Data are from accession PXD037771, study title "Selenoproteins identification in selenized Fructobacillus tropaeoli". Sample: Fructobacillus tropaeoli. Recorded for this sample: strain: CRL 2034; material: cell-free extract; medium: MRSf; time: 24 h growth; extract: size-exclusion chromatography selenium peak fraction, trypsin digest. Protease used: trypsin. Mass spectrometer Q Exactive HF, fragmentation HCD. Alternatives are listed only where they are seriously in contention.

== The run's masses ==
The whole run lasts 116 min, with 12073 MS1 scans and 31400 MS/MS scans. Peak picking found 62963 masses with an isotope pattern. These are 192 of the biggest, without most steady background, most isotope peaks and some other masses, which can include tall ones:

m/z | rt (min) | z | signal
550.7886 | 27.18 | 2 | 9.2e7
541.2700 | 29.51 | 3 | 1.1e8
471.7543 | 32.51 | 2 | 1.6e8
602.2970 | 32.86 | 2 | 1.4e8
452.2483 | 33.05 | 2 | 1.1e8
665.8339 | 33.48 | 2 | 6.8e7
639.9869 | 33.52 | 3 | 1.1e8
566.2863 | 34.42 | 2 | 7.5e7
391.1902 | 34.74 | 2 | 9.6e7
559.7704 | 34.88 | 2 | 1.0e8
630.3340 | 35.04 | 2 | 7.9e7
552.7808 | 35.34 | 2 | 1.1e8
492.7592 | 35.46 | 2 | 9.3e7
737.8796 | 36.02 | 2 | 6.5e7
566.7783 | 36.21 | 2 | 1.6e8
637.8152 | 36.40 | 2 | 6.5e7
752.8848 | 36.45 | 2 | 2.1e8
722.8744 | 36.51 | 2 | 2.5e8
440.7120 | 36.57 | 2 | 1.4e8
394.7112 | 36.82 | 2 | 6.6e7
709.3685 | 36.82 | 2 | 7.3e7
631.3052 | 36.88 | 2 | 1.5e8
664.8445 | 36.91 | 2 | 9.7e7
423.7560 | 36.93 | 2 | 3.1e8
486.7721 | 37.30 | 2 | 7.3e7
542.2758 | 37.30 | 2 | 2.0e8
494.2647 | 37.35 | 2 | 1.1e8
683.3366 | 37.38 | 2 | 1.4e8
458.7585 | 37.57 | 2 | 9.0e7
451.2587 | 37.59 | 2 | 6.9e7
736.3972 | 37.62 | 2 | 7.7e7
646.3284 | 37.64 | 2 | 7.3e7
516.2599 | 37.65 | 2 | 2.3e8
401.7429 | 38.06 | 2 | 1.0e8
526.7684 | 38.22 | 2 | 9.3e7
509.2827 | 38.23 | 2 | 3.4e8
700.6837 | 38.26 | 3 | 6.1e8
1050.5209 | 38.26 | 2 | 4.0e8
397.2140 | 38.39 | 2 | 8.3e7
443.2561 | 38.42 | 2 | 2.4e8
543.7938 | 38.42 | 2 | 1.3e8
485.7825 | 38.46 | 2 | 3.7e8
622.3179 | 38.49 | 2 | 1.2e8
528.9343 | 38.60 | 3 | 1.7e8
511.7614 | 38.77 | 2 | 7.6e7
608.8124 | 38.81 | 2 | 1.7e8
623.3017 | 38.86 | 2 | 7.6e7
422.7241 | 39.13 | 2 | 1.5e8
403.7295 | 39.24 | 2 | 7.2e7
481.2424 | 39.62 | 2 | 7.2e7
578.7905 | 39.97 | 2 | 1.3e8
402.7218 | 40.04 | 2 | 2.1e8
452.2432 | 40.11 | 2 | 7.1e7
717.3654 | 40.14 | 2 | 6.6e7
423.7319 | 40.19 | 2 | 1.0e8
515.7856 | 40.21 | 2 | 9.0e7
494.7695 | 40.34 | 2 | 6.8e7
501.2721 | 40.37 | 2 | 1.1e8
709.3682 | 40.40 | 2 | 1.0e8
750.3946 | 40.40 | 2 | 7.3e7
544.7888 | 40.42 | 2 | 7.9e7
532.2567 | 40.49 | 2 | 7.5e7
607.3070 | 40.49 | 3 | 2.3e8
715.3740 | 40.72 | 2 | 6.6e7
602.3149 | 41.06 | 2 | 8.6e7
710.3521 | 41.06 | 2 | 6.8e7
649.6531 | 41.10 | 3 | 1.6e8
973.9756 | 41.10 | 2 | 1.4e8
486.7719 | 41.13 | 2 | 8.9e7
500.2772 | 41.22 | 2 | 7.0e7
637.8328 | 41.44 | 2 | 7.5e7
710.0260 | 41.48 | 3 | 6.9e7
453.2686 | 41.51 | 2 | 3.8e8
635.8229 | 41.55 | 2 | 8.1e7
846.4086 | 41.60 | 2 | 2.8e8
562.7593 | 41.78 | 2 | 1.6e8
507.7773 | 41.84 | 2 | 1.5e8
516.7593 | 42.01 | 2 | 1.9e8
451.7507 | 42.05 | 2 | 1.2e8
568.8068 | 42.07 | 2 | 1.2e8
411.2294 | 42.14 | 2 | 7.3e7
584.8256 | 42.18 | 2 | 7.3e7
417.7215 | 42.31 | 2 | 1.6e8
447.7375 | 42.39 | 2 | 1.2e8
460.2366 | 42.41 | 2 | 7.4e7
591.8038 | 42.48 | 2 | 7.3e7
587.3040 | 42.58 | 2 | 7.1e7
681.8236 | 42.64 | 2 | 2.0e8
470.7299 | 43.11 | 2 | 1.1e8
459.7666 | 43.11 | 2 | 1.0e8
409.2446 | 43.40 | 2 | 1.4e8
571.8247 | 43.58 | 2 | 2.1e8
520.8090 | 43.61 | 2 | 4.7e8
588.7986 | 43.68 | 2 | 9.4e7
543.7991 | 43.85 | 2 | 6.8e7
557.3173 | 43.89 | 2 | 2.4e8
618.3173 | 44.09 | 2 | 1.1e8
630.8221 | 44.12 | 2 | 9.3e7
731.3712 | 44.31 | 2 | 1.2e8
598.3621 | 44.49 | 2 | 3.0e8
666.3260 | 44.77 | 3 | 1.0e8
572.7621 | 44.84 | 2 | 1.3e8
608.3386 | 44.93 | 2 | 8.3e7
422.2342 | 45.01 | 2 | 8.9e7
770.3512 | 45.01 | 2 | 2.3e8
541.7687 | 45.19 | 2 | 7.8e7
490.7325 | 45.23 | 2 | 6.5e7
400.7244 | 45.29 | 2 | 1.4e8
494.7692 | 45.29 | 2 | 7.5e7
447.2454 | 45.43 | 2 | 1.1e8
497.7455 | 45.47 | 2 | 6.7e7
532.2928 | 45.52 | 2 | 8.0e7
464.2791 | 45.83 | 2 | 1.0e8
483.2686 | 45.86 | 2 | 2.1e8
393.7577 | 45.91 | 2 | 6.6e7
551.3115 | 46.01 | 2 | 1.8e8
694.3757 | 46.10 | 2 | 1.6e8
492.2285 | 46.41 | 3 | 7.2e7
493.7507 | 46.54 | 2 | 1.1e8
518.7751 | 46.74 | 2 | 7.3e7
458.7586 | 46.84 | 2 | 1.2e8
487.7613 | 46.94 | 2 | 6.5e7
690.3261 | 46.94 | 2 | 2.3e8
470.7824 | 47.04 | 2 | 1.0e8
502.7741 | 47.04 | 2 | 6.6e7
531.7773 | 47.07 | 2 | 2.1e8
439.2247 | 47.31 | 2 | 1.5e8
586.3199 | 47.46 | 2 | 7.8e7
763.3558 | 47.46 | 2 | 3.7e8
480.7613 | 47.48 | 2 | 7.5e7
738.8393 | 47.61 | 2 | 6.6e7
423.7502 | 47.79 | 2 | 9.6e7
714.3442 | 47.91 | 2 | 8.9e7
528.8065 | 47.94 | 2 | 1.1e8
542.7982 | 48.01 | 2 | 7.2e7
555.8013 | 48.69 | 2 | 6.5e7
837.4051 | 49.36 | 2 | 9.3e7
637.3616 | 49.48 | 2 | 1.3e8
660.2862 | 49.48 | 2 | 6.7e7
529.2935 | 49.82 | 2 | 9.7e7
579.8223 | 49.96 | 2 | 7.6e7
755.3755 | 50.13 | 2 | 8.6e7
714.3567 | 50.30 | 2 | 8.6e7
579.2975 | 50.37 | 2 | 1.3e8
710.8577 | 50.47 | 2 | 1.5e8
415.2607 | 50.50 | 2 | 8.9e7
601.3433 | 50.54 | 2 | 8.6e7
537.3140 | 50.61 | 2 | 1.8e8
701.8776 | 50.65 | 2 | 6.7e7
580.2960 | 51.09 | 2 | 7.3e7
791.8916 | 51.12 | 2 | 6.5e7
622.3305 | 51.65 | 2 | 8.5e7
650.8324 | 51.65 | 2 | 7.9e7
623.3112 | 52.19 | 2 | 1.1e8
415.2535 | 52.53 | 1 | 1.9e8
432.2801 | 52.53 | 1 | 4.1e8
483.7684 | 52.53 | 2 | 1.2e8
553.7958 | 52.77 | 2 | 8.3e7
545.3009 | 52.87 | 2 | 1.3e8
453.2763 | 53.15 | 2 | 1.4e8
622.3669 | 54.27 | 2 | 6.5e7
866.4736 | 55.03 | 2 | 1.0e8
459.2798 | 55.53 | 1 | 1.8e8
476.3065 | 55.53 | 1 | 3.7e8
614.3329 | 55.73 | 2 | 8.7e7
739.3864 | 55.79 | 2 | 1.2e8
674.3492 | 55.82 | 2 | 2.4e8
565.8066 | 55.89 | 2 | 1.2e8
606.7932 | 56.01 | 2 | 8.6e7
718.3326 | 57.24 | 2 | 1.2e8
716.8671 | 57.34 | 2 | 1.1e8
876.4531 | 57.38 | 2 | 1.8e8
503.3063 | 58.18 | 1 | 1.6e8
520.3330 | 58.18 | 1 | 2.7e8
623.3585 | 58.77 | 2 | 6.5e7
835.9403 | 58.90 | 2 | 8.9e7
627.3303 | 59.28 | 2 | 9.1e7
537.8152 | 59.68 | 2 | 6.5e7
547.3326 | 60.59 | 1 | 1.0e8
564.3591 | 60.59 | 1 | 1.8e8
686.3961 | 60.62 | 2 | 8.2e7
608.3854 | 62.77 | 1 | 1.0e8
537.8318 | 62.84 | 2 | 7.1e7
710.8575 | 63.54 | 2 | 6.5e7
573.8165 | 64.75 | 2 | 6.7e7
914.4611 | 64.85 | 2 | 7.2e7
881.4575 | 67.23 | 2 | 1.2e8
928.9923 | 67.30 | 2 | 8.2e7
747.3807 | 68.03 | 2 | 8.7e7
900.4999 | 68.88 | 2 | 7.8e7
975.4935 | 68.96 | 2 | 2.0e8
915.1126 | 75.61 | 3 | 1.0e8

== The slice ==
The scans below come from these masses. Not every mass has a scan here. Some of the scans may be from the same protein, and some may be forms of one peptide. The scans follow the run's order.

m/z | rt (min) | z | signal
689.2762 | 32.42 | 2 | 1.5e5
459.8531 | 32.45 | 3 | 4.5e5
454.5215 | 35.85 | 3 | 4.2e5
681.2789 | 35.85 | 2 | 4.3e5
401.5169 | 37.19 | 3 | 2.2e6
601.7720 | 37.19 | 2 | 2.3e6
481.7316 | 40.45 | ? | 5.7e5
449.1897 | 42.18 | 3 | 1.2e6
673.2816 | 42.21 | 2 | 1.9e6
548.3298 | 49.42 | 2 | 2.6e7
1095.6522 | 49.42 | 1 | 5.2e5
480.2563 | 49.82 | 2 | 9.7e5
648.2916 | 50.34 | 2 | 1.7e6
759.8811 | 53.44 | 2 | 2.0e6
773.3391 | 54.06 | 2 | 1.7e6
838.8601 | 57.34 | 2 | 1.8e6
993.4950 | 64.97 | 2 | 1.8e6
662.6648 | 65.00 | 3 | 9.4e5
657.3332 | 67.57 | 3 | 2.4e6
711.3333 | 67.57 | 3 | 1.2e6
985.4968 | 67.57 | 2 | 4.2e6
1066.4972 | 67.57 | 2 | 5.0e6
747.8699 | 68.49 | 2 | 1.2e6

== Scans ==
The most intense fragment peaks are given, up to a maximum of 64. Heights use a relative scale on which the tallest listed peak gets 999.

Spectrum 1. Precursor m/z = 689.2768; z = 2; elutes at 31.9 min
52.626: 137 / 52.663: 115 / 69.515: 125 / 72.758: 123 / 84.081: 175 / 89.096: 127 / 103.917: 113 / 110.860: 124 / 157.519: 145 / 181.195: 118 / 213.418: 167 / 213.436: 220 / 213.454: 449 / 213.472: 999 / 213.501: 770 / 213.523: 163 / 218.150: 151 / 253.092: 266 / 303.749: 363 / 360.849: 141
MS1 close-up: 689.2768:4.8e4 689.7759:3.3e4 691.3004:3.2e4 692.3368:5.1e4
Possible sequences:
#1 DHM[+15.9949]TYYAM[+15.9949]DAK, about even
Peak labels:
52.626: 137 ? / 52.663: 115 ? / 69.515: 125 ? / 72.758: 123 ? / 84.081: 175 K-NH3 immonium / 89.096: 127 ? / 103.917: 113 ? / 110.860: 124 ? / 157.519: 145 ? / 181.195: 118 ? / 213.418: 167 ? / 213.436: 220 ? / 213.454: 449 ? / 213.472: 999 ? / 213.501: 770 ? / 213.523: 163 ? / 218.150: 151 y2 / 253.092: 266 b2 / 303.749: 363 ? / 360.849: 141 ?

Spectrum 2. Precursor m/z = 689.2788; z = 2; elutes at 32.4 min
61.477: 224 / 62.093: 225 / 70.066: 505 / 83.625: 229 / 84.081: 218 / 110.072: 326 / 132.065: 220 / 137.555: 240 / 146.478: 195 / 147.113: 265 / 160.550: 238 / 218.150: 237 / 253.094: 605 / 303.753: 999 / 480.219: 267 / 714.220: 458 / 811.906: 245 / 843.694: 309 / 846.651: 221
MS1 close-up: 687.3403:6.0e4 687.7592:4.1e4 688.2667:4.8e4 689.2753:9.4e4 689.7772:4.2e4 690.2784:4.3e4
Possible sequences:
#1 DHM[+15.9949]TYYAM[+15.9949]DAK, highly likely
Peak labels:
61.477: 224 ? / 62.093: 225 ? / 70.066: 505 ? / 83.625: 229 ? / 84.081: 218 K-NH3 immonium / 110.072: 326 H immonium / 132.065: 220 ? / 137.555: 240 ? / 146.478: 195 ? / 147.113: 265 y1 / 160.550: 238 ? / 218.150: 237 y2 / 253.094: 605 b2 / 303.753: 999 ? / 480.219: 267 y4 / 714.220: 458 ? / 811.906: 245 ? / 843.694: 309 ? / 846.651: 221 ?

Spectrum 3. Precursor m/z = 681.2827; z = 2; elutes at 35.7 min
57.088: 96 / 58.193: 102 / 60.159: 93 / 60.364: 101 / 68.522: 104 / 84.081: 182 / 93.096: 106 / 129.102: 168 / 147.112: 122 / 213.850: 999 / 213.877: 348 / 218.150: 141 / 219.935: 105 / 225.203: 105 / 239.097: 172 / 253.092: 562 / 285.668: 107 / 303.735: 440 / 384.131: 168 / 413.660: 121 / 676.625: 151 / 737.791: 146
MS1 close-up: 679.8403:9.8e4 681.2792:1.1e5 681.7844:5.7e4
Compared with scan 2, this peptide measures about 15.99 Da lighter. Recurring here: scan 2's b2, y1 and y2.
Possible sequences:
#1 DHMTYYAM[+15.9949]DAK, highly likely
#2 DHM[+15.9949]TYYAMDAK, less likely
Peak labels under the best match:
57.088: 96 ? / 58.193: 102 ? / 60.159: 93 ? / 60.364: 101 ? / 68.522: 104 ? / 84.081: 182 K-NH3 immonium / 93.096: 106 ? / 129.102: 168 y1-H2O / 147.112: 122 y1 / 213.850: 999 ? / 213.877: 348 ? / 218.150: 141 y2 / 219.935: 105 ? / 225.203: 105 ? / 239.097: 172 ? / 253.092: 562 b2 / 285.668: 107 ? / 303.735: 440 ? / 384.131: 168 b3 / 413.660: 121 ? / 676.625: 151 ? / 737.791: 146 ?

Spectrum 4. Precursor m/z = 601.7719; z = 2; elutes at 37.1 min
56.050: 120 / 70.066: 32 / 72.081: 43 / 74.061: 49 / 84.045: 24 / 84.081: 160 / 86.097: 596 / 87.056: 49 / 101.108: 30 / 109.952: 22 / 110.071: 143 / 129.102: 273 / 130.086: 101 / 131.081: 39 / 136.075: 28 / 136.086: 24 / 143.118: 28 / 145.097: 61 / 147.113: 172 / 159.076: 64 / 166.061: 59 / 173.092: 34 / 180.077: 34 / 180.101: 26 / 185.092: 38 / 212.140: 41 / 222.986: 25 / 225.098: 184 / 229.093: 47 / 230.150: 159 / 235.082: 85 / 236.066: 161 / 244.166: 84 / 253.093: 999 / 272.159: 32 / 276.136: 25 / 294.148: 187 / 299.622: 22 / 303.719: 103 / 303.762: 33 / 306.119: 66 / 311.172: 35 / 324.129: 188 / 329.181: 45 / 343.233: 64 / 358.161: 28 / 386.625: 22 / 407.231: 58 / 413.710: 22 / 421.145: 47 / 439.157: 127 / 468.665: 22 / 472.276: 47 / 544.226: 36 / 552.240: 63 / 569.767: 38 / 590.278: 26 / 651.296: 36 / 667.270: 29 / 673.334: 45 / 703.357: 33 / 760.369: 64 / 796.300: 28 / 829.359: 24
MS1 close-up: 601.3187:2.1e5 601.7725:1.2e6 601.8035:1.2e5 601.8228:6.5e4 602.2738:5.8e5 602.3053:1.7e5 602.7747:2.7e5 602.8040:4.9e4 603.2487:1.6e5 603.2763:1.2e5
Possible sequences:
#1 DHADIDELM[+15.9949]K, almost certain
Peak labels:
56.050: 120 ? / 70.066: 32 ? / 72.081: 43 ? / 74.061: 49 ? / 84.045: 24 E-H2O immonium / 84.081: 160 K-NH3 immonium / 86.097: 596 L/I immonium / 87.056: 49 ? / 101.108: 30 K immonium / 109.952: 22 ? / 110.071: 143 H immonium / 129.102: 273 y1-H2O / 130.086: 101 y1-NH3 / 131.081: 39 ? / 136.075: 28 ? / 136.086: 24 ? / 143.118: 28 ? / 145.097: 61 ? / 147.113: 172 y1 / 159.076: 64 ? / 166.061: 59 ? / 173.092: 34 ? / 180.077: 34 ? / 180.101: 26 ? / 185.092: 38 ? / 212.140: 41 ? / 222.986: 25 ? / 225.098: 184 a2 / 229.093: 47 ? / 230.150: 159 y2-CH4SO / 235.082: 85 b2-H2O / 236.066: 161 ? / 244.166: 84 ? / 253.093: 999 b2 / 272.159: 32 ? / 276.136: 25 y2-H2O / 294.148: 187 y2 / 299.622: 22 ? / 303.719: 103 ? / 303.762: 33 ? / 306.119: 66 b3-H2O / 311.172: 35 ? / 324.129: 188 b3 / 329.181: 45 ? / 343.233: 64 y3-CH4SO / 358.161: 28 internal IDE / 386.625: 22 ? / 407.231: 58 y3 / 413.710: 22 ? / 421.145: 47 b4-H2O / 439.157: 127 b4 / 468.665: 22 ? / 472.276: 47 y4-CH4SO / 544.226: 36 ? / 552.240: 63 b5 / 569.767: 38 parent-CH4SO(2+) / 590.278: 26 ? / 651.296: 36 y5 / 667.270: 29 b6 / 673.334: 45 ? / 703.357: 33 ? / 760.369: 64 ? / 796.300: 28 b7 / 829.359: 24 ?

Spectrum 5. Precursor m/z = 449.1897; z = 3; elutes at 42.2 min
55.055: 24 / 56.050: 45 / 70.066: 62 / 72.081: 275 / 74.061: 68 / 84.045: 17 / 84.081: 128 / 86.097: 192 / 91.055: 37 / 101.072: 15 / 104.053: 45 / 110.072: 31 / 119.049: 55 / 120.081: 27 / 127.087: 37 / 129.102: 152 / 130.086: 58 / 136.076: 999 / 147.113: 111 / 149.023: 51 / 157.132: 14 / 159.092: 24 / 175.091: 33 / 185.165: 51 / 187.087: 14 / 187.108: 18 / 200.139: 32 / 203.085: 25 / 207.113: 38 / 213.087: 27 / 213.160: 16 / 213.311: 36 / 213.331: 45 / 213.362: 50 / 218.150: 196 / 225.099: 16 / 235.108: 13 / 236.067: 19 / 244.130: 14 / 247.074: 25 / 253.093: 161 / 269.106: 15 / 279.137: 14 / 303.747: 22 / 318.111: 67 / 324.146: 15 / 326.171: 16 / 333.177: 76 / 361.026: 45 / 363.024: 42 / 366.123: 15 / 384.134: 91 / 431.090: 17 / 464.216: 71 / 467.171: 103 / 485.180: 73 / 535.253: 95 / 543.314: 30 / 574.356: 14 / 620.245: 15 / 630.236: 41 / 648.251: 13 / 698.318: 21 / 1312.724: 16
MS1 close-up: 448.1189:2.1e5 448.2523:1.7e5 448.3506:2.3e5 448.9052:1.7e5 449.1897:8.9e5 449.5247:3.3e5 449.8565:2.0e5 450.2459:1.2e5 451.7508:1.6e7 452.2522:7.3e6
Compared with scan 3, this peptide measures about 16.00 Da lighter. The peaks in common include that scan's b2, b3, y1 and y2.
Possible sequences:
#1 DHMTYYAMDAK, almost certain
Peak labels:
55.055: 24 ? / 56.050: 45 ? / 70.066: 62 ? / 72.081: 275 ? / 74.061: 68 y1(2+) / 84.045: 17 ? / 84.081: 128 K-NH3 immonium / 86.097: 192 ? / 91.055: 37 ? / 101.072: 15 ? / 104.053: 45 M immonium / 110.072: 31 H immonium / 119.049: 55 ? / 120.081: 27 ? / 127.087: 37 ? / 129.102: 152 y1-H2O / 130.086: 58 y1-NH3 / 136.076: 999 Y immonium / 147.113: 111 y1 / 149.023: 51 ? / 157.132: 14 ? / 159.092: 24 ? / 175.091: 33 internal AM-CO / 185.165: 51 ? / 187.087: 14 ? / 187.108: 18 ? / 200.139: 32 y2-H2O / 203.085: 25 internal AM / 207.113: 38 internal YA-CO / 213.087: 27 ? / 213.160: 16 ? / 213.311: 36 ? / 213.331: 45 ? / 213.362: 50 ? / 218.150: 196 y2 / 225.099: 16 a2 / 235.108: 13 internal YA / 236.067: 19 ? / 244.130: 14 ? / 247.074: 25 internal MD / 253.093: 161 b2 / 269.106: 15 internal HM / 279.137: 14 ? / 303.747: 22 ? / 318.111: 67 internal AMD / 324.146: 15 ? / 326.171: 16 ? / 333.177: 76 y3 / 361.026: 45 ? / 363.024: 42 ? / 366.123: 15 b3-H2O / 384.134: 91 b3 / 431.090: 17 ? / 464.216: 71 y4 / 467.171: 103 b4-H2O / 485.180: 73 b4 / 535.253: 95 y5 / 543.314: 30 ? / 574.356: 14 ? / 620.245: 15 ? / 630.236: 41 b5-H2O / 648.251: 13 b5 / 698.318: 21 y6 / 1312.724: 16 ?

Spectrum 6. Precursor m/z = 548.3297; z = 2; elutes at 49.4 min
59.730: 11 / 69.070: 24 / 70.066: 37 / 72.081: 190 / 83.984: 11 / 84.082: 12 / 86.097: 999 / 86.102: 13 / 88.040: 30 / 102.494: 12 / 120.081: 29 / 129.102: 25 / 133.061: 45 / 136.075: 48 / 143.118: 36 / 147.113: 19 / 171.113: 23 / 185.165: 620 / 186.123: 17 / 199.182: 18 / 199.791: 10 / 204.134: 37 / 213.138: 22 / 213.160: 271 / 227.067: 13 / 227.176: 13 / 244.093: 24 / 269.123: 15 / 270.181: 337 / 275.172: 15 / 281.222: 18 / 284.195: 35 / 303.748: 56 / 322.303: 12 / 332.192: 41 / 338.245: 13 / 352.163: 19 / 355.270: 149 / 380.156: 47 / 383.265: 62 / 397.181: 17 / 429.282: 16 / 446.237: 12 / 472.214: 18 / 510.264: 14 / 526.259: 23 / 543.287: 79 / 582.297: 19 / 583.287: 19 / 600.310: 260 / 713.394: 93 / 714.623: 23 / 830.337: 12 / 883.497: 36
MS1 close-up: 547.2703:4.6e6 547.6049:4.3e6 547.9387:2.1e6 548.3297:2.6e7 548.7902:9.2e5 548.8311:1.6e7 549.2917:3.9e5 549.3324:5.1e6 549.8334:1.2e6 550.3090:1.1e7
Possible sequences:
#1 IVGLIGPNGAGK, almost certain
Peak labels:
59.730: 11 ? / 69.070: 24 ? / 70.066: 37 P immonium / 72.081: 190 V immonium / 83.984: 11 ? / 84.082: 12 K-NH3 immonium / 86.097: 999 L/I immonium / 86.102: 13 ? / 88.040: 30 ? / 102.494: 12 ? / 120.081: 29 ? / 129.102: 25 y1-H2O / 133.061: 45 ? / 136.075: 48 ? / 143.118: 36 internal GL-CO / 147.113: 19 y1 / 171.113: 23 internal GL / 185.165: 620 a2 / 186.123: 17 y2-H2O / 199.182: 18 internal LI-CO / 199.791: 10 ? / 204.134: 37 y2 / 213.138: 22 ? / 213.160: 271 b2 / 227.067: 13 ? / 227.176: 13 internal LI / 244.093: 24 ? / 269.123: 15 internal GPN / 270.181: 337 b3 / 275.172: 15 y3 / 281.222: 18 ? / 284.195: 35 internal GLI / 303.748: 56 ? / 322.303: 12 ? / 332.192: 41 y4 / 338.245: 13 ? / 352.163: 19 ? / 355.270: 149 a4 / 380.156: 47 ? / 383.265: 62 b4 / 397.181: 17 internal PNGAG / 429.282: 16 ? / 446.237: 12 y5 / 472.214: 18 ? / 510.264: 14 ? / 526.259: 23 y6-NH3 / 543.287: 79 y6 / 582.297: 19 ? / 583.287: 19 y7-NH3 / 600.310: 260 y7 / 713.394: 93 y8 / 714.623: 23 ? / 830.337: 12 ? / 883.497: 36 y10

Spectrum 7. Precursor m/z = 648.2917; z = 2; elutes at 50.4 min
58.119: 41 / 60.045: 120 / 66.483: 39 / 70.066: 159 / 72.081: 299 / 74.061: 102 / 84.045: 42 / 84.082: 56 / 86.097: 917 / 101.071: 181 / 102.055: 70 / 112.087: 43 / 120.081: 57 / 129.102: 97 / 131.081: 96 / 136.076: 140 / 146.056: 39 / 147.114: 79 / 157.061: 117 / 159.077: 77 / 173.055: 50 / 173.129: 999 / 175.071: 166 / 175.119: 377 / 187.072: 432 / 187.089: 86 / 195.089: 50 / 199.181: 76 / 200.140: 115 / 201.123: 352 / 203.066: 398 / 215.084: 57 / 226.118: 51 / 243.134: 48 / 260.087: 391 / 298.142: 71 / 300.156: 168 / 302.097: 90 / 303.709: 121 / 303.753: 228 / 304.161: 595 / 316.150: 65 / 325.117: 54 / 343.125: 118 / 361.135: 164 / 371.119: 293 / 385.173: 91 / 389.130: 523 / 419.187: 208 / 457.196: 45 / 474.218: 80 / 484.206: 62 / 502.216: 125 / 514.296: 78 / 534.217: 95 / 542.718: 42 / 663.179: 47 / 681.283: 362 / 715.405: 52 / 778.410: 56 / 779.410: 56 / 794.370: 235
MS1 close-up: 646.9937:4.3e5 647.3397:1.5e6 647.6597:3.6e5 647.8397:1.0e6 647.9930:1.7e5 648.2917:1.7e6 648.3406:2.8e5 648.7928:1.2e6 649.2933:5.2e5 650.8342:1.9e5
Possible sequences:
#1 SDGEIIFDDER, almost certain
Peak labels:
58.119: 41 ? / 60.045: 120 a1 / 66.483: 39 ? / 70.066: 159 ? / 72.081: 299 ? / 74.061: 102 ? / 84.045: 42 E-H2O immonium / 84.082: 56 ? / 86.097: 917 L/I immonium / 101.071: 181 ? / 102.055: 70 E immonium / 112.087: 43 R-NH3 immonium / 120.081: 57 F immonium / 129.102: 97 ? / 131.081: 96 ? / 136.076: 140 ? / 146.056: 39 ? / 147.114: 79 ? / 157.061: 117 ? / 159.077: 77 internal GE-CO / 173.055: 50 internal DG / 173.129: 999 ? / 175.071: 166 a2 / 175.119: 377 y1 / 187.072: 432 internal GE / 187.089: 86 ? / 195.089: 50 ? / 199.181: 76 ? / 200.140: 115 ? / 201.123: 352 ? / 203.066: 398 b2 / 215.084: 57 ? / 226.118: 51 ? / 243.134: 48 internal EI / 260.087: 391 b3 / 298.142: 71 ? / 300.156: 168 internal GEI / 302.097: 90 internal DGE / 303.709: 121 ? / 303.753: 228 ? / 304.161: 595 y2 / 316.150: 65 ? / 325.117: 54 ? / 343.125: 118 ? / 361.135: 164 a4 / 371.119: 293 b4-H2O / 385.173: 91 ? / 389.130: 523 b4 / 419.187: 208 y3 / 457.196: 45 ? / 474.218: 80 a5 / 484.206: 62 b5-H2O / 502.216: 125 b5 / 514.296: 78 ? / 534.217: 95 y4 / 542.718: 42 ? / 663.179: 47 ? / 681.283: 362 y5 / 715.405: 52 ? / 778.410: 56 ? / 779.410: 56 ? / 794.370: 235 y6

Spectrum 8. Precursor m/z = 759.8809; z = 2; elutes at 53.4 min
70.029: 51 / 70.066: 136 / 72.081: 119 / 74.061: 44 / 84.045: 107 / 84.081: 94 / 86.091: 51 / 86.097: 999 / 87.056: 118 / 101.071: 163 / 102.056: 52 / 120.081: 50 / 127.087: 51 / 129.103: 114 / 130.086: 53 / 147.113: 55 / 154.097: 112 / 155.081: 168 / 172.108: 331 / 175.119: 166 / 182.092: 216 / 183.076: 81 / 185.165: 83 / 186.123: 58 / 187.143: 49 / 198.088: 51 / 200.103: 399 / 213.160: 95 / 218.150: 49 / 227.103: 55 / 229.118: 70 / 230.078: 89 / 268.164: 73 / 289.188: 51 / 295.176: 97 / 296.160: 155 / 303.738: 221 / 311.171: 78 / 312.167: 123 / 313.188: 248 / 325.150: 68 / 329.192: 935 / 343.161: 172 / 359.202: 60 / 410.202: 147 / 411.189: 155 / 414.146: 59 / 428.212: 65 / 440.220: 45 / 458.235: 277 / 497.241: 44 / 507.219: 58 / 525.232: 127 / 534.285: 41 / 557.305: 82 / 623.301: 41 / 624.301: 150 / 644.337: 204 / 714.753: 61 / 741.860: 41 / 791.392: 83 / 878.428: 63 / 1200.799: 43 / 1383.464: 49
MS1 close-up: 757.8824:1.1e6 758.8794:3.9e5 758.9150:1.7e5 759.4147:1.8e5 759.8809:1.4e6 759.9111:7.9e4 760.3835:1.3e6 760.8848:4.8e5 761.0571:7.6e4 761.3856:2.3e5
Possible sequences:
#1 QALDNVSFSVEPGR, almost certain
Peak labels:
70.029: 51 ? / 70.066: 136 P immonium / 72.081: 119 V immonium / 74.061: 44 ? / 84.045: 107 E-H2O immonium / 84.081: 94 ? / 86.091: 51 ? / 86.097: 999 L/I immonium / 87.056: 118 N immonium / 101.071: 163 a1 / 102.056: 52 E immonium / 120.081: 50 F immonium / 127.087: 51 internal PG-CO / 129.103: 114 ? / 130.086: 53 ? / 147.113: 55 ? / 154.097: 112 ? / 155.081: 168 internal PG / 172.108: 331 a2 / 175.119: 166 y1 / 182.092: 216 b2-H2O / 183.076: 81 b2-NH3 / 185.165: 83 ? / 186.123: 58 ? / 187.143: 49 ? / 198.088: 51 ? / 200.103: 399 b2 / 213.160: 95 ? / 218.150: 49 ? / 227.103: 55 internal EP / 229.118: 70 internal LD / 230.078: 89 internal DN / 268.164: 73 ? / 289.188: 51 ? / 295.176: 97 b3-H2O / 296.160: 155 b3-NH3 / 303.738: 221 ? / 311.171: 78 ? / 312.167: 123 y3-NH3 / 313.188: 248 b3 / 325.150: 68 ? / 329.192: 935 y3 / 343.161: 172 internal LDN / 359.202: 60 ? / 410.202: 147 b4-H2O / 411.189: 155 b4-NH3 / 414.146: 59 ? / 428.212: 65 b4 / 440.220: 45 y4-H2O / 458.235: 277 y4 / 497.241: 44 ? / 507.219: 58 ? / 525.232: 127 b5-NH3 / 534.285: 41 ? / 557.305: 82 y5 / 623.301: 41 ? / 624.301: 150 b6-NH3 / 644.337: 204 y6 / 714.753: 61 ? / 741.860: 41 ? / 791.392: 83 y7 / 878.428: 63 y8 / 1200.799: 43 ? / 1383.464: 49 ?

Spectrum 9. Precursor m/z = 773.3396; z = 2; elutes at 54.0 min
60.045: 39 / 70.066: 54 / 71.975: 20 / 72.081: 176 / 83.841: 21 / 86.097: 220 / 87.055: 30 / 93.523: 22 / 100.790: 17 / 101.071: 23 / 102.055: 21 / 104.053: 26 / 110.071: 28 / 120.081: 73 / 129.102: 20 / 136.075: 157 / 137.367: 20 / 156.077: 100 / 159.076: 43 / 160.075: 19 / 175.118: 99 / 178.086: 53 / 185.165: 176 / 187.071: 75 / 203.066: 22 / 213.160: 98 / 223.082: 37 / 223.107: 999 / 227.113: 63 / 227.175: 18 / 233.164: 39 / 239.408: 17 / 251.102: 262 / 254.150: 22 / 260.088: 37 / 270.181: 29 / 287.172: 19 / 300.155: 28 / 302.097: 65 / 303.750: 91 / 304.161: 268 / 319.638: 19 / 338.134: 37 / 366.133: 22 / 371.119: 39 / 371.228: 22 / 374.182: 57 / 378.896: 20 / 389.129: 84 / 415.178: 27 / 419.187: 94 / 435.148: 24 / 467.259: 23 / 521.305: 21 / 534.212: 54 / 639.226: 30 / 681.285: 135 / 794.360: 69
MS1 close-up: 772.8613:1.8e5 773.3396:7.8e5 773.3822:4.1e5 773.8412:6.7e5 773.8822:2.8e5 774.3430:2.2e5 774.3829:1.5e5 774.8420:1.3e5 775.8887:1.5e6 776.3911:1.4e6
Compared with scan 7, this peptide measures about 250.10 Da heavier. Recurring here: that scan's y1, y2, y3, y4, y5 and y6. Moved by the same mass: that scan's b4 to 639.226 (b6 here).
Possible sequences:
#1 SYSDGEIIFDDER, almost certain
Peak labels:
60.045: 39 a1 / 70.066: 54 ? / 71.975: 20 ? / 72.081: 176 ? / 83.841: 21 ? / 86.097: 220 L/I immonium / 87.055: 30 ? / 93.523: 22 ? / 100.790: 17 ? / 101.071: 23 ? / 102.055: 21 E immonium / 104.053: 26 ? / 110.071: 28 ? / 120.081: 73 F immonium / 129.102: 20 ? / 136.075: 157 Y immonium / 137.367: 20 ? / 156.077: 100 ? / 159.076: 43 internal GE-CO / 160.075: 19 ? / 175.118: 99 y1 / 178.086: 53 ? / 185.165: 176 ? / 187.071: 75 internal GE / 203.066: 22 internal SD / 213.160: 98 ? / 223.082: 37 ? / 223.107: 999 a2 / 227.113: 63 ? / 227.175: 18 internal II / 233.164: 39 ? / 239.408: 17 ? / 251.102: 262 b2 / 254.150: 22 ? / 260.088: 37 internal SDG / 270.181: 29 ? / 287.172: 19 ? / 300.155: 28 internal GEI / 302.097: 65 internal DGE / 303.750: 91 ? / 304.161: 268 y2 / 319.638: 19 ? / 338.134: 37 b3 / 366.133: 22 ? / 371.119: 39 ? / 371.228: 22 ? / 374.182: 57 ? / 378.896: 20 ? / 389.129: 84 internal SDGE / 415.178: 27 internal DGEI / 419.187: 94 y3 / 435.148: 24 b4-H2O / 467.259: 23 ? / 521.305: 21 ? / 534.212: 54 y4 / 639.226: 30 b6 / 681.285: 135 y5 / 794.360: 69 y6

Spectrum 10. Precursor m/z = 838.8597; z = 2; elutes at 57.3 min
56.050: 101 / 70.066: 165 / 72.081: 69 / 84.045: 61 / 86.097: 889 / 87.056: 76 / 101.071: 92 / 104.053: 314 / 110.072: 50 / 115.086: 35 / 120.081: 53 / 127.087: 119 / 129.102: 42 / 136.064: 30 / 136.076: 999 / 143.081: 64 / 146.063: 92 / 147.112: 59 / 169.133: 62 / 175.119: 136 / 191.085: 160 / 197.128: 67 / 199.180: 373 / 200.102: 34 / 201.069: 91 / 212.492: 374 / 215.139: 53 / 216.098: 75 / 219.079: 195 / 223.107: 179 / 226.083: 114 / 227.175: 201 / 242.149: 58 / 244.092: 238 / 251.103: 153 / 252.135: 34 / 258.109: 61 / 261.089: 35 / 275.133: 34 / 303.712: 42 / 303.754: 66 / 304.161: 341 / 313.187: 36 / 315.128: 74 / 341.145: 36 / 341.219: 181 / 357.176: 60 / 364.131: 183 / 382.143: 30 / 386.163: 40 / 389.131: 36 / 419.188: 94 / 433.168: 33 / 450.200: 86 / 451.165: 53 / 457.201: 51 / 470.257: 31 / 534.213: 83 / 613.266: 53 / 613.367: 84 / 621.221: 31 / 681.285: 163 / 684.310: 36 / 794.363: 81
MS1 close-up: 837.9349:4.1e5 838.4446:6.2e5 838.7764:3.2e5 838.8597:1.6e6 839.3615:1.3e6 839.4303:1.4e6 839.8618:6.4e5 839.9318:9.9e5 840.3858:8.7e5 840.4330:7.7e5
Relative to scan 9, this peptide measures about 131.04 Da heavier. The peaks in common include scan 9's y1, y2, y3, y4, y5 and y6. Moved by the same mass: scan 9's b2 to 382.143 (b3 here).
Possible sequences:
#1 MSYSDGEIIFDDER, almost certain
Peak labels:
56.050: 101 ? / 70.066: 165 ? / 72.081: 69 ? / 84.045: 61 E-H2O immonium / 86.097: 889 L/I immonium / 87.056: 76 ? / 101.071: 92 ? / 104.053: 314 M immonium / 110.072: 50 ? / 115.086: 35 ? / 120.081: 53 F immonium / 127.087: 119 ? / 129.102: 42 ? / 136.064: 30 ? / 136.076: 999 Y immonium / 143.081: 64 ? / 146.063: 92 ? / 147.112: 59 ? / 169.133: 62 ? / 175.119: 136 y1 / 191.085: 160 a2 / 197.128: 67 ? / 199.180: 373 internal II-CO / 200.102: 34 ? / 201.069: 91 b2-H2O / 212.492: 374 ? / 215.139: 53 ? / 216.098: 75 ? / 219.079: 195 b2 / 223.107: 179 internal SY-CO / 226.083: 114 ? / 227.175: 201 internal II / 242.149: 58 ? / 244.092: 238 ? / 251.103: 153 internal SY / 252.135: 34 ? / 258.109: 61 ? / 261.089: 35 ? / 275.133: 34 ? / 303.712: 42 ? / 303.754: 66 ? / 304.161: 341 y2 / 313.187: 36 ? / 315.128: 74 ? / 341.145: 36 ? / 341.219: 181 ? / 357.176: 60 ? / 364.131: 183 b3-H2O / 382.143: 30 b3 / 386.163: 40 ? / 389.131: 36 internal SDGE / 419.188: 94 y3 / 433.168: 33 ? / 450.200: 86 ? / 451.165: 53 b4-H2O / 457.201: 51 ? / 470.257: 31 ? / 534.213: 83 y4 / 613.266: 53 ? / 613.367: 84 ? / 621.221: 31 ? / 681.285: 163 y5 / 684.310: 36 ? / 794.363: 81 y6

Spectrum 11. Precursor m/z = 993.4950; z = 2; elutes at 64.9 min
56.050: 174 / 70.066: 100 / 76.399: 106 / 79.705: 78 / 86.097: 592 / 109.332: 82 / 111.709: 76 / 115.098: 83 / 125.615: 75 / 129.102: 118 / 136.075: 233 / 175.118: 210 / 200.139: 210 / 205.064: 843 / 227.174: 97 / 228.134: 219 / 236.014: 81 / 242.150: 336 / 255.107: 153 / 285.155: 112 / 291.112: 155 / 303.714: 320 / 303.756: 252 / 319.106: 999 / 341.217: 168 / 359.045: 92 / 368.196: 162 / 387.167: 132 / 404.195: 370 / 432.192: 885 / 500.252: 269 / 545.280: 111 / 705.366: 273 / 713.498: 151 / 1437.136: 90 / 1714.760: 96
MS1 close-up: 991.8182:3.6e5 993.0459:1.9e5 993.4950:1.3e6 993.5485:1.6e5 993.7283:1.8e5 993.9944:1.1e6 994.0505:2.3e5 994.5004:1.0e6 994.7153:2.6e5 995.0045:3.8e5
Possible sequences:
#1 M[+15.9949]GNLIEYPAIYPNFTAR, highly likely
Peak labels:
56.050: 174 ? / 70.066: 100 P immonium / 76.399: 106 ? / 79.705: 78 ? / 86.097: 592 L/I immonium / 109.332: 82 ? / 111.709: 76 ? / 115.098: 83 ? / 125.615: 75 ? / 129.102: 118 ? / 136.075: 233 Y immonium / 175.118: 210 y1 / 200.139: 210 internal NL-CO / 205.064: 843 b2 / 227.174: 97 internal LI / 228.134: 219 internal NL / 236.014: 81 ? / 242.150: 336 ? / 255.107: 153 b3-CH4SO / 285.155: 112 internal GNL / 291.112: 155 a3 / 303.714: 320 ? / 303.756: 252 ? / 319.106: 999 b3 / 341.217: 168 internal NLI / 359.045: 92 ? / 368.196: 162 ? / 387.167: 132 ? / 404.195: 370 a4 / 432.192: 885 b4 / 500.252: 269 ? / 545.280: 111 ? / 705.366: 273 y6 / 713.498: 151 ? / 1437.136: 90 ? / 1714.760: 96 ?

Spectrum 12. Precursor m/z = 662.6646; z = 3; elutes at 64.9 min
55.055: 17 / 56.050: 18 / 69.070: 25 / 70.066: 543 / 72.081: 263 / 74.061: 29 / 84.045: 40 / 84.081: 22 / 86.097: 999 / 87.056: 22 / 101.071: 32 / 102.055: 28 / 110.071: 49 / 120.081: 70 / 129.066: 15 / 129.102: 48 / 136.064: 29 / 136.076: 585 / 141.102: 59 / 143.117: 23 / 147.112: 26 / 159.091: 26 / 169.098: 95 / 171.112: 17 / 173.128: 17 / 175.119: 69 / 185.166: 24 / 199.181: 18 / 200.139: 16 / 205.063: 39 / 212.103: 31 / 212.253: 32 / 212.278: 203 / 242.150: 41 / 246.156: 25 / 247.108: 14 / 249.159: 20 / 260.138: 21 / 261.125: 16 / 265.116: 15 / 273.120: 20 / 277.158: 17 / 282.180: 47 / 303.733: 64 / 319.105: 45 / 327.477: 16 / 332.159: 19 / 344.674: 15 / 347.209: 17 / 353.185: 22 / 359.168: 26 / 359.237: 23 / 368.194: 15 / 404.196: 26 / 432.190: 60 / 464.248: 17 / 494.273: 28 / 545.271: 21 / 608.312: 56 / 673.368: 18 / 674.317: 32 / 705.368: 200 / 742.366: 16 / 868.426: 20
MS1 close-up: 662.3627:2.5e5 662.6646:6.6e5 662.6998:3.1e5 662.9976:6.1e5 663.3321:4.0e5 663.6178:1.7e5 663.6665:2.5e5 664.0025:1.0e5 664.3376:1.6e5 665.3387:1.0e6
Same neutral mass as scan 11, in a different charge state and at about the same time. Recurring here: scan 11's b2, b3, b4, y1 and y6.
Possible sequences:
#1 M[+15.9949]GNLIEYPAIYPNFTAR, almost certain
Peak labels:
55.055: 17 ? / 56.050: 18 ? / 69.070: 25 ? / 70.066: 543 P immonium / 72.081: 263 ? / 74.061: 29 T immonium / 84.045: 40 E-H2O immonium / 84.081: 22 ? / 86.097: 999 L/I immonium / 87.056: 22 N immonium / 101.071: 32 ? / 102.055: 28 E immonium / 110.071: 49 ? / 120.081: 70 F immonium / 129.066: 15 ? / 129.102: 48 ? / 136.064: 29 ? / 136.076: 585 Y immonium / 141.102: 59 internal PA-CO / 143.117: 23 ? / 147.112: 26 ? / 159.091: 26 ? / 169.098: 95 internal PA / 171.112: 17 ? / 173.128: 17 ? / 175.119: 69 y1 / 185.166: 24 ? / 199.181: 18 ? / 200.139: 16 ? / 205.063: 39 b2 / 212.103: 31 internal PN / 212.253: 32 ? / 212.278: 203 ? / 242.150: 41 ? / 246.156: 25 y2 / 247.108: 14 ? / 249.159: 20 ? / 260.138: 21 ? / 261.125: 16 internal YP / 265.116: 15 ? / 273.120: 20 ? / 277.158: 17 ? / 282.180: 47 internal PAI / 303.733: 64 ? / 319.105: 45 b3 / 327.477: 16 ? / 332.159: 19 internal YPA / 344.674: 15 y6-NH3(2+) / 347.209: 17 y3 / 353.185: 22 y6(2+) / 359.168: 26 internal PNF / 359.237: 23 ? / 368.194: 15 b4-CH4SO / 404.196: 26 a4 / 432.190: 60 b4 / 464.248: 17 ? / 494.273: 28 y4 / 545.271: 21 b5 / 608.312: 56 y5 / 673.368: 18 ? / 674.317: 32 b6 / 705.368: 200 y6 / 742.366: 16 ? / 868.426: 20 y7

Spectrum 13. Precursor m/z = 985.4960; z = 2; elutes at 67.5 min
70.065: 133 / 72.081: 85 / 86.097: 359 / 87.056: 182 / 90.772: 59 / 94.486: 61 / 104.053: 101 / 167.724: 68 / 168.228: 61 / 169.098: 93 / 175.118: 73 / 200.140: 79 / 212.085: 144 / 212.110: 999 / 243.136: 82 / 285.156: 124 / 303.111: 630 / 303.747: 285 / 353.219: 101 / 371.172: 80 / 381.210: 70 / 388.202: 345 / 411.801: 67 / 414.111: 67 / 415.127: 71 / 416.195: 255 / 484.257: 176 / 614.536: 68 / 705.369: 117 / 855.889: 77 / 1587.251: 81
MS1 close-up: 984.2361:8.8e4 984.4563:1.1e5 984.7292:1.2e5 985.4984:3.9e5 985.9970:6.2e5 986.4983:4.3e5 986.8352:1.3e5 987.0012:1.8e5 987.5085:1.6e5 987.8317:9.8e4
Compared with scan 12, this peptide measures about 15.99 Da lighter. The peaks in common include scan 12's y1 and y6. Moved by the same mass: that scan's b3 to 303.111, b4 to 416.195.
Possible sequences:
#1 MGNLIEYPAIYPNFTAR, highly likely
Peak labels:
70.065: 133 P immonium / 72.081: 85 ? / 86.097: 359 L/I immonium / 87.056: 182 N immonium / 90.772: 59 ? / 94.486: 61 ? / 104.053: 101 M immonium / 167.724: 68 ? / 168.228: 61 ? / 169.098: 93 ? / 175.118: 73 y1 / 200.140: 79 ? / 212.085: 144 ? / 212.110: 999 ? / 243.136: 82 ? / 285.156: 124 internal GNL / 303.111: 630 b3 / 303.747: 285 ? / 353.219: 101 ? / 371.172: 80 ? / 381.210: 70 ? / 388.202: 345 a4 / 411.801: 67 ? / 414.111: 67 ? / 415.127: 71 ? / 416.195: 255 b4 / 484.257: 176 ? / 614.536: 68 ? / 705.369: 117 y6 / 855.889: 77 ? / 1587.251: 81 ?

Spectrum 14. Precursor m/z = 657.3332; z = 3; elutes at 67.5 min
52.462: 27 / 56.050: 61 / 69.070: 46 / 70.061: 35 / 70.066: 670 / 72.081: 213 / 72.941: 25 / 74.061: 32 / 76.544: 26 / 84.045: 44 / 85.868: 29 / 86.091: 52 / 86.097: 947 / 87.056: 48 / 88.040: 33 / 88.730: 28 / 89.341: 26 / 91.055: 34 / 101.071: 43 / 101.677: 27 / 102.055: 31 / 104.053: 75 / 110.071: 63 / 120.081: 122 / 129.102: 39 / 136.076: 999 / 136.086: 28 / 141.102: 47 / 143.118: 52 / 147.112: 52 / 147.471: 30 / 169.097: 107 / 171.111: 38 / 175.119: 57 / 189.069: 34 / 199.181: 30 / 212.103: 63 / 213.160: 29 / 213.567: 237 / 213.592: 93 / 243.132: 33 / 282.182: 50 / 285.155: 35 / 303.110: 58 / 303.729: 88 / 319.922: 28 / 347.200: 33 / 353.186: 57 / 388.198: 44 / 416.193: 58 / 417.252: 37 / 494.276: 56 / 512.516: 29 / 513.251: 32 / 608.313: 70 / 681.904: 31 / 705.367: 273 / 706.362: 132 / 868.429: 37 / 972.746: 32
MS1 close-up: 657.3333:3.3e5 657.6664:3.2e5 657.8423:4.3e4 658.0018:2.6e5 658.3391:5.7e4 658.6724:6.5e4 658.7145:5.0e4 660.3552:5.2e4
The same neutral mass as scan 13, at another charge and at about the same time. Shared peaks include scan 13's b3, b4, y1 and y6.
Possible sequences:
#1 MGNLIEYPAIYPNFTAR, almost certain
Peak labels:
52.462: 27 ? / 56.050: 61 ? / 69.070: 46 ? / 70.061: 35 ? / 70.066: 670 P immonium / 72.081: 213 ? / 72.941: 25 ? / 74.061: 32 T immonium / 76.544: 26 ? / 84.045: 44 E-H2O immonium / 85.868: 29 ? / 86.091: 52 ? / 86.097: 947 L/I immonium / 87.056: 48 N immonium / 88.040: 33 ? / 88.730: 28 ? / 89.341: 26 ? / 91.055: 34 ? / 101.071: 43 ? / 101.677: 27 ? / 102.055: 31 E immonium / 104.053: 75 M immonium / 110.071: 63 ? / 120.081: 122 F immonium / 129.102: 39 ? / 136.076: 999 Y immonium / 136.086: 28 ? / 141.102: 47 internal PA-CO / 143.118: 52 ? / 147.112: 52 ? / 147.471: 30 ? / 169.097: 107 internal PA / 171.111: 38 ? / 175.119: 57 y1 / 189.069: 34 b2 / 199.181: 30 ? / 212.103: 63 internal PN / 213.160: 29 ? / 213.567: 237 ? / 213.592: 93 ? / 243.132: 33 internal IE / 282.182: 50 internal PAI / 285.155: 35 internal GNL / 303.110: 58 b3 / 303.729: 88 ? / 319.922: 28 ? / 347.200: 33 y3 / 353.186: 57 y6(2+) / 388.198: 44 a4 / 416.193: 58 b4 / 417.252: 37 ? / 494.276: 56 y4 / 512.516: 29 ? / 513.251: 32 ? / 608.313: 70 y5 / 681.904: 31 ? / 705.367: 273 y6 / 706.362: 132 ? / 868.429: 37 y7 / 972.746: 32 ?

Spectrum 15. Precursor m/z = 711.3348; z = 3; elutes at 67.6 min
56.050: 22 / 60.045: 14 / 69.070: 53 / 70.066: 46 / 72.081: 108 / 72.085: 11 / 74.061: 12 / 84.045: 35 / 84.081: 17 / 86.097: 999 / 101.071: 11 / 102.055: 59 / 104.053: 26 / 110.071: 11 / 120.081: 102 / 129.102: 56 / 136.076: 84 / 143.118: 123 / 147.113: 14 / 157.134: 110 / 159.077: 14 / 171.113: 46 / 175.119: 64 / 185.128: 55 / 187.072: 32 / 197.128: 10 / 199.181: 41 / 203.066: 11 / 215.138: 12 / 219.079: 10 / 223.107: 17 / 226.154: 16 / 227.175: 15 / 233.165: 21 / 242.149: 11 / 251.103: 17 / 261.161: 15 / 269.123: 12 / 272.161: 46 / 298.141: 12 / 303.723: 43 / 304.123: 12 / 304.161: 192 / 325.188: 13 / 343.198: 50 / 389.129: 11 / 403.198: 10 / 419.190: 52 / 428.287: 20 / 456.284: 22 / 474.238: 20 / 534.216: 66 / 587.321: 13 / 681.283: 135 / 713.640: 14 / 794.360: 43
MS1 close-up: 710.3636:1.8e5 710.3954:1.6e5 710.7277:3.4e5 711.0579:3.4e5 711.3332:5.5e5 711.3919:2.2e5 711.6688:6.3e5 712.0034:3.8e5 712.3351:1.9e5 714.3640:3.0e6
Relative to scan 10, the neutral mass is about 455.28 Da heavier. Recurring here: that scan's y1, y2, y3, y4 and y5.
Possible sequences:
#1 AITGLMSYSDGEIIFDDER, almost certain
Peak labels:
56.050: 22 ? / 60.045: 14 S immonium / 69.070: 53 ? / 70.066: 46 ? / 72.081: 108 ? / 72.085: 11 ? / 74.061: 12 T immonium / 84.045: 35 E-H2O immonium / 84.081: 17 ? / 86.097: 999 L/I immonium / 101.071: 11 ? / 102.055: 59 E immonium / 104.053: 26 M immonium / 110.071: 11 ? / 120.081: 102 F immonium / 129.102: 56 ? / 136.076: 84 Y immonium / 143.118: 123 internal GL-CO / 147.113: 14 ? / 157.134: 110 a2 / 159.077: 14 internal TG / 171.113: 46 internal GL / 175.119: 64 y1 / 185.128: 55 b2 / 187.072: 32 internal GE / 197.128: 10 internal IT-H2O / 199.181: 41 internal II-CO / 203.066: 11 internal SD / 215.138: 12 internal IT / 219.079: 10 internal MS / 223.107: 17 internal SY-CO / 226.154: 16 ? / 227.175: 15 internal II / 233.165: 21 internal IF-CO / 242.149: 11 ? / 251.103: 17 internal SY / 261.161: 15 internal IF / 269.123: 12 ? / 272.161: 46 internal ITG / 298.141: 12 ? / 303.723: 43 ? / 304.123: 12 ? / 304.161: 192 y2 / 325.188: 13 b4-H2O / 343.198: 50 b4 / 389.129: 11 internal SDGE / 403.198: 10 internal TGLM / 419.190: 52 y3 / 428.287: 20 a5 / 456.284: 22 b5 / 474.238: 20 ? / 534.216: 66 y4 / 587.321: 13 b6 / 681.283: 135 y5 / 713.640: 14 ? / 794.360: 43 ?

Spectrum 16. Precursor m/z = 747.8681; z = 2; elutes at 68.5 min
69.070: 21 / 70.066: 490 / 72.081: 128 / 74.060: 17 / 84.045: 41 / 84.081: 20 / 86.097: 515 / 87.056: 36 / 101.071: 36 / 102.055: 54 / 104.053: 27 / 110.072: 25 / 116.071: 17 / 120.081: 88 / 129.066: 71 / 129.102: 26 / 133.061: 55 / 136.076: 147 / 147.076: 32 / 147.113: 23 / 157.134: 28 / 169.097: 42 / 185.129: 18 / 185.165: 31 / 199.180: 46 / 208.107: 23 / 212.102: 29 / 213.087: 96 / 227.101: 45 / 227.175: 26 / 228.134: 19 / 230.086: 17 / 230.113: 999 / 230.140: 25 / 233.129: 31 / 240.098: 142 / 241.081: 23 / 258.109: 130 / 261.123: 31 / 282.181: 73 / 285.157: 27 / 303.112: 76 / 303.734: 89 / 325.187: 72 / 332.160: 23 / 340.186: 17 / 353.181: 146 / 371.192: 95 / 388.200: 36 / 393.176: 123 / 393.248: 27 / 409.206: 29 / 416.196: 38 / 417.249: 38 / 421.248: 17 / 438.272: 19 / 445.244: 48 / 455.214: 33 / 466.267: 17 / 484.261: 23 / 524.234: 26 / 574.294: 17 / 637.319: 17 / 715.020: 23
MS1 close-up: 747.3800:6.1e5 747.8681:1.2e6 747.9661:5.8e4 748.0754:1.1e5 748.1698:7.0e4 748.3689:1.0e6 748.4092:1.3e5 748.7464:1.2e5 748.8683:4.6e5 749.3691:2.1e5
Possible sequences:
#1 MGNLIEYPAIYPN, less likely
Peak labels:
69.070: 21 ? / 70.066: 490 P immonium / 72.081: 128 ? / 74.060: 17 ? / 84.045: 41 E-H2O immonium / 84.081: 20 ? / 86.097: 515 L/I immonium / 87.056: 36 N immonium / 101.071: 36 ? / 102.055: 54 E immonium / 104.053: 27 M immonium / 110.072: 25 ? / 116.071: 17 ? / 120.081: 88 ? / 129.066: 71 ? / 129.102: 26 ? / 133.061: 55 y1 / 136.076: 147 Y immonium / 147.076: 32 ? / 147.113: 23 ? / 157.134: 28 internal AI-CO / 169.097: 42 internal PA / 185.129: 18 internal AI / 185.165: 31 ? / 199.180: 46 internal LI-CO / 208.107: 23 ? / 212.102: 29 y2-H2O / 213.087: 96 y2-NH3 / 227.101: 45 ? / 227.175: 26 internal LI / 228.134: 19 internal NL / 230.086: 17 ? / 230.113: 999 y2 / 230.140: 25 ? / 233.129: 31 internal YP-CO / 240.098: 142 ? / 241.081: 23 ? / 258.109: 130 ? / 261.123: 31 internal YP / 282.181: 73 internal PAI / 285.157: 27 internal GNL / 303.112: 76 b3 / 303.734: 89 ? / 325.187: 72 ? / 332.160: 23 internal YPA / 340.186: 17 ? / 353.181: 146 ? / 371.192: 95 ? / 388.200: 36 a4 / 393.176: 123 y3 / 393.248: 27 ? / 409.206: 29 ? / 416.196: 38 b4 / 417.249: 38 ? / 421.248: 17 ? / 438.272: 19 ? / 445.244: 48 internal YPAI / 455.214: 33 ? / 466.267: 17 ? / 484.261: 23 ? / 524.234: 26 ? / 574.294: 17 ? / 637.319: 17 ? / 715.020: 23 ?

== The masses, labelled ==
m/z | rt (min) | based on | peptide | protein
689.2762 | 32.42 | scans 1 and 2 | DHM[+15.9949]TYYAM[+15.9949]DAK | ABC transporter ATP-binding protein (A0A3F3HC81)
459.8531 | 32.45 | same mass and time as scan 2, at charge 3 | DHM[+15.9949]TYYAM[+15.9949]DAK | ABC transporter ATP-binding protein (A0A3F3HC81)
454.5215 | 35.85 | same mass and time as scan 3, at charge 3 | DHMTYYAM[+15.9949]DAK (site uncertain) | ABC transporter ATP-binding protein (A0A3F3HC81)
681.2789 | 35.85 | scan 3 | DHMTYYAM[+15.9949]DAK (site uncertain) | ABC transporter ATP-binding protein (A0A3F3HC81)
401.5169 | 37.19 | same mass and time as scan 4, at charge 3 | DHADIDELM[+15.9949]K | ABC transporter ATP-binding protein (A0A3F3HC81)
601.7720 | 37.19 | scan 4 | DHADIDELM[+15.9949]K | ABC transporter ATP-binding protein (A0A3F3HC81)
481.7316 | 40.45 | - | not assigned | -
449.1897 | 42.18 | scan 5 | DHMTYYAMDAK | ABC transporter ATP-binding protein (A0A3F3HC81)
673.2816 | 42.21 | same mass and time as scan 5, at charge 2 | DHMTYYAMDAK | ABC transporter ATP-binding protein (A0A3F3HC81)
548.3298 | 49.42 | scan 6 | IVGLIGPNGAGK | ABC transporter ATP-binding protein (A0A3F3HC81)
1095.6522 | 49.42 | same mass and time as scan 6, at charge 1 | IVGLIGPNGAGK | ABC transporter ATP-binding protein (A0A3F3HC81)
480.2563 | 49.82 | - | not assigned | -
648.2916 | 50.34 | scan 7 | SDGEIIFDDER | ABC transporter ATP-binding protein (A0A3F3HC81)
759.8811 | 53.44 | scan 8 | QALDNVSFSVEPGR | ABC transporter ATP-binding protein (A0A3F3HC81)
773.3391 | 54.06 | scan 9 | SYSDGEIIFDDER | ABC transporter ATP-binding protein (A0A3F3HC81)
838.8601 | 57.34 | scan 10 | MSYSDGEIIFDDER | ABC transporter ATP-binding protein (A0A3F3HC81)
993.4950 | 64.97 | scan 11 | M[+15.9949]GNLIEYPAIYPNFTAR | ABC transporter ATP-binding protein (A0A3F3HC81)
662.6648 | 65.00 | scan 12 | M[+15.9949]GNLIEYPAIYPNFTAR | ABC transporter ATP-binding protein (A0A3F3HC81)
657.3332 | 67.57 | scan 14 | MGNLIEYPAIYPNFTAR | ABC transporter ATP-binding protein (A0A3F3HC81)
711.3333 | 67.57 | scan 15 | AITGLMSYSDGEIIFDDER | ABC transporter ATP-binding protein (A0A3F3HC81)
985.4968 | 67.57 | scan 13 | MGNLIEYPAIYPNFTAR | ABC transporter ATP-binding protein (A0A3F3HC81)
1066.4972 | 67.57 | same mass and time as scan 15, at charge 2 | AITGLMSYSDGEIIFDDER | ABC transporter ATP-binding protein (A0A3F3HC81)
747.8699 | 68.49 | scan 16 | MGNLIEYPAIYPN (only a guess) | ABC transporter ATP-binding protein (A0A3F3HC81), if the peptide is right

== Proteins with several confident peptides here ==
- Scans 2, 3, 4, 5, 6, 7, 8, 9, 10, 11, 12, 13, 14 and 15: 9 peptides of ABC transporter ATP-binding protein (FTRO_0070210, A0A3F3HC81). These scans cover residues 17-42, 48-66 and 78-115 of its 303 residues. Scans 1 and 16 may belong here too.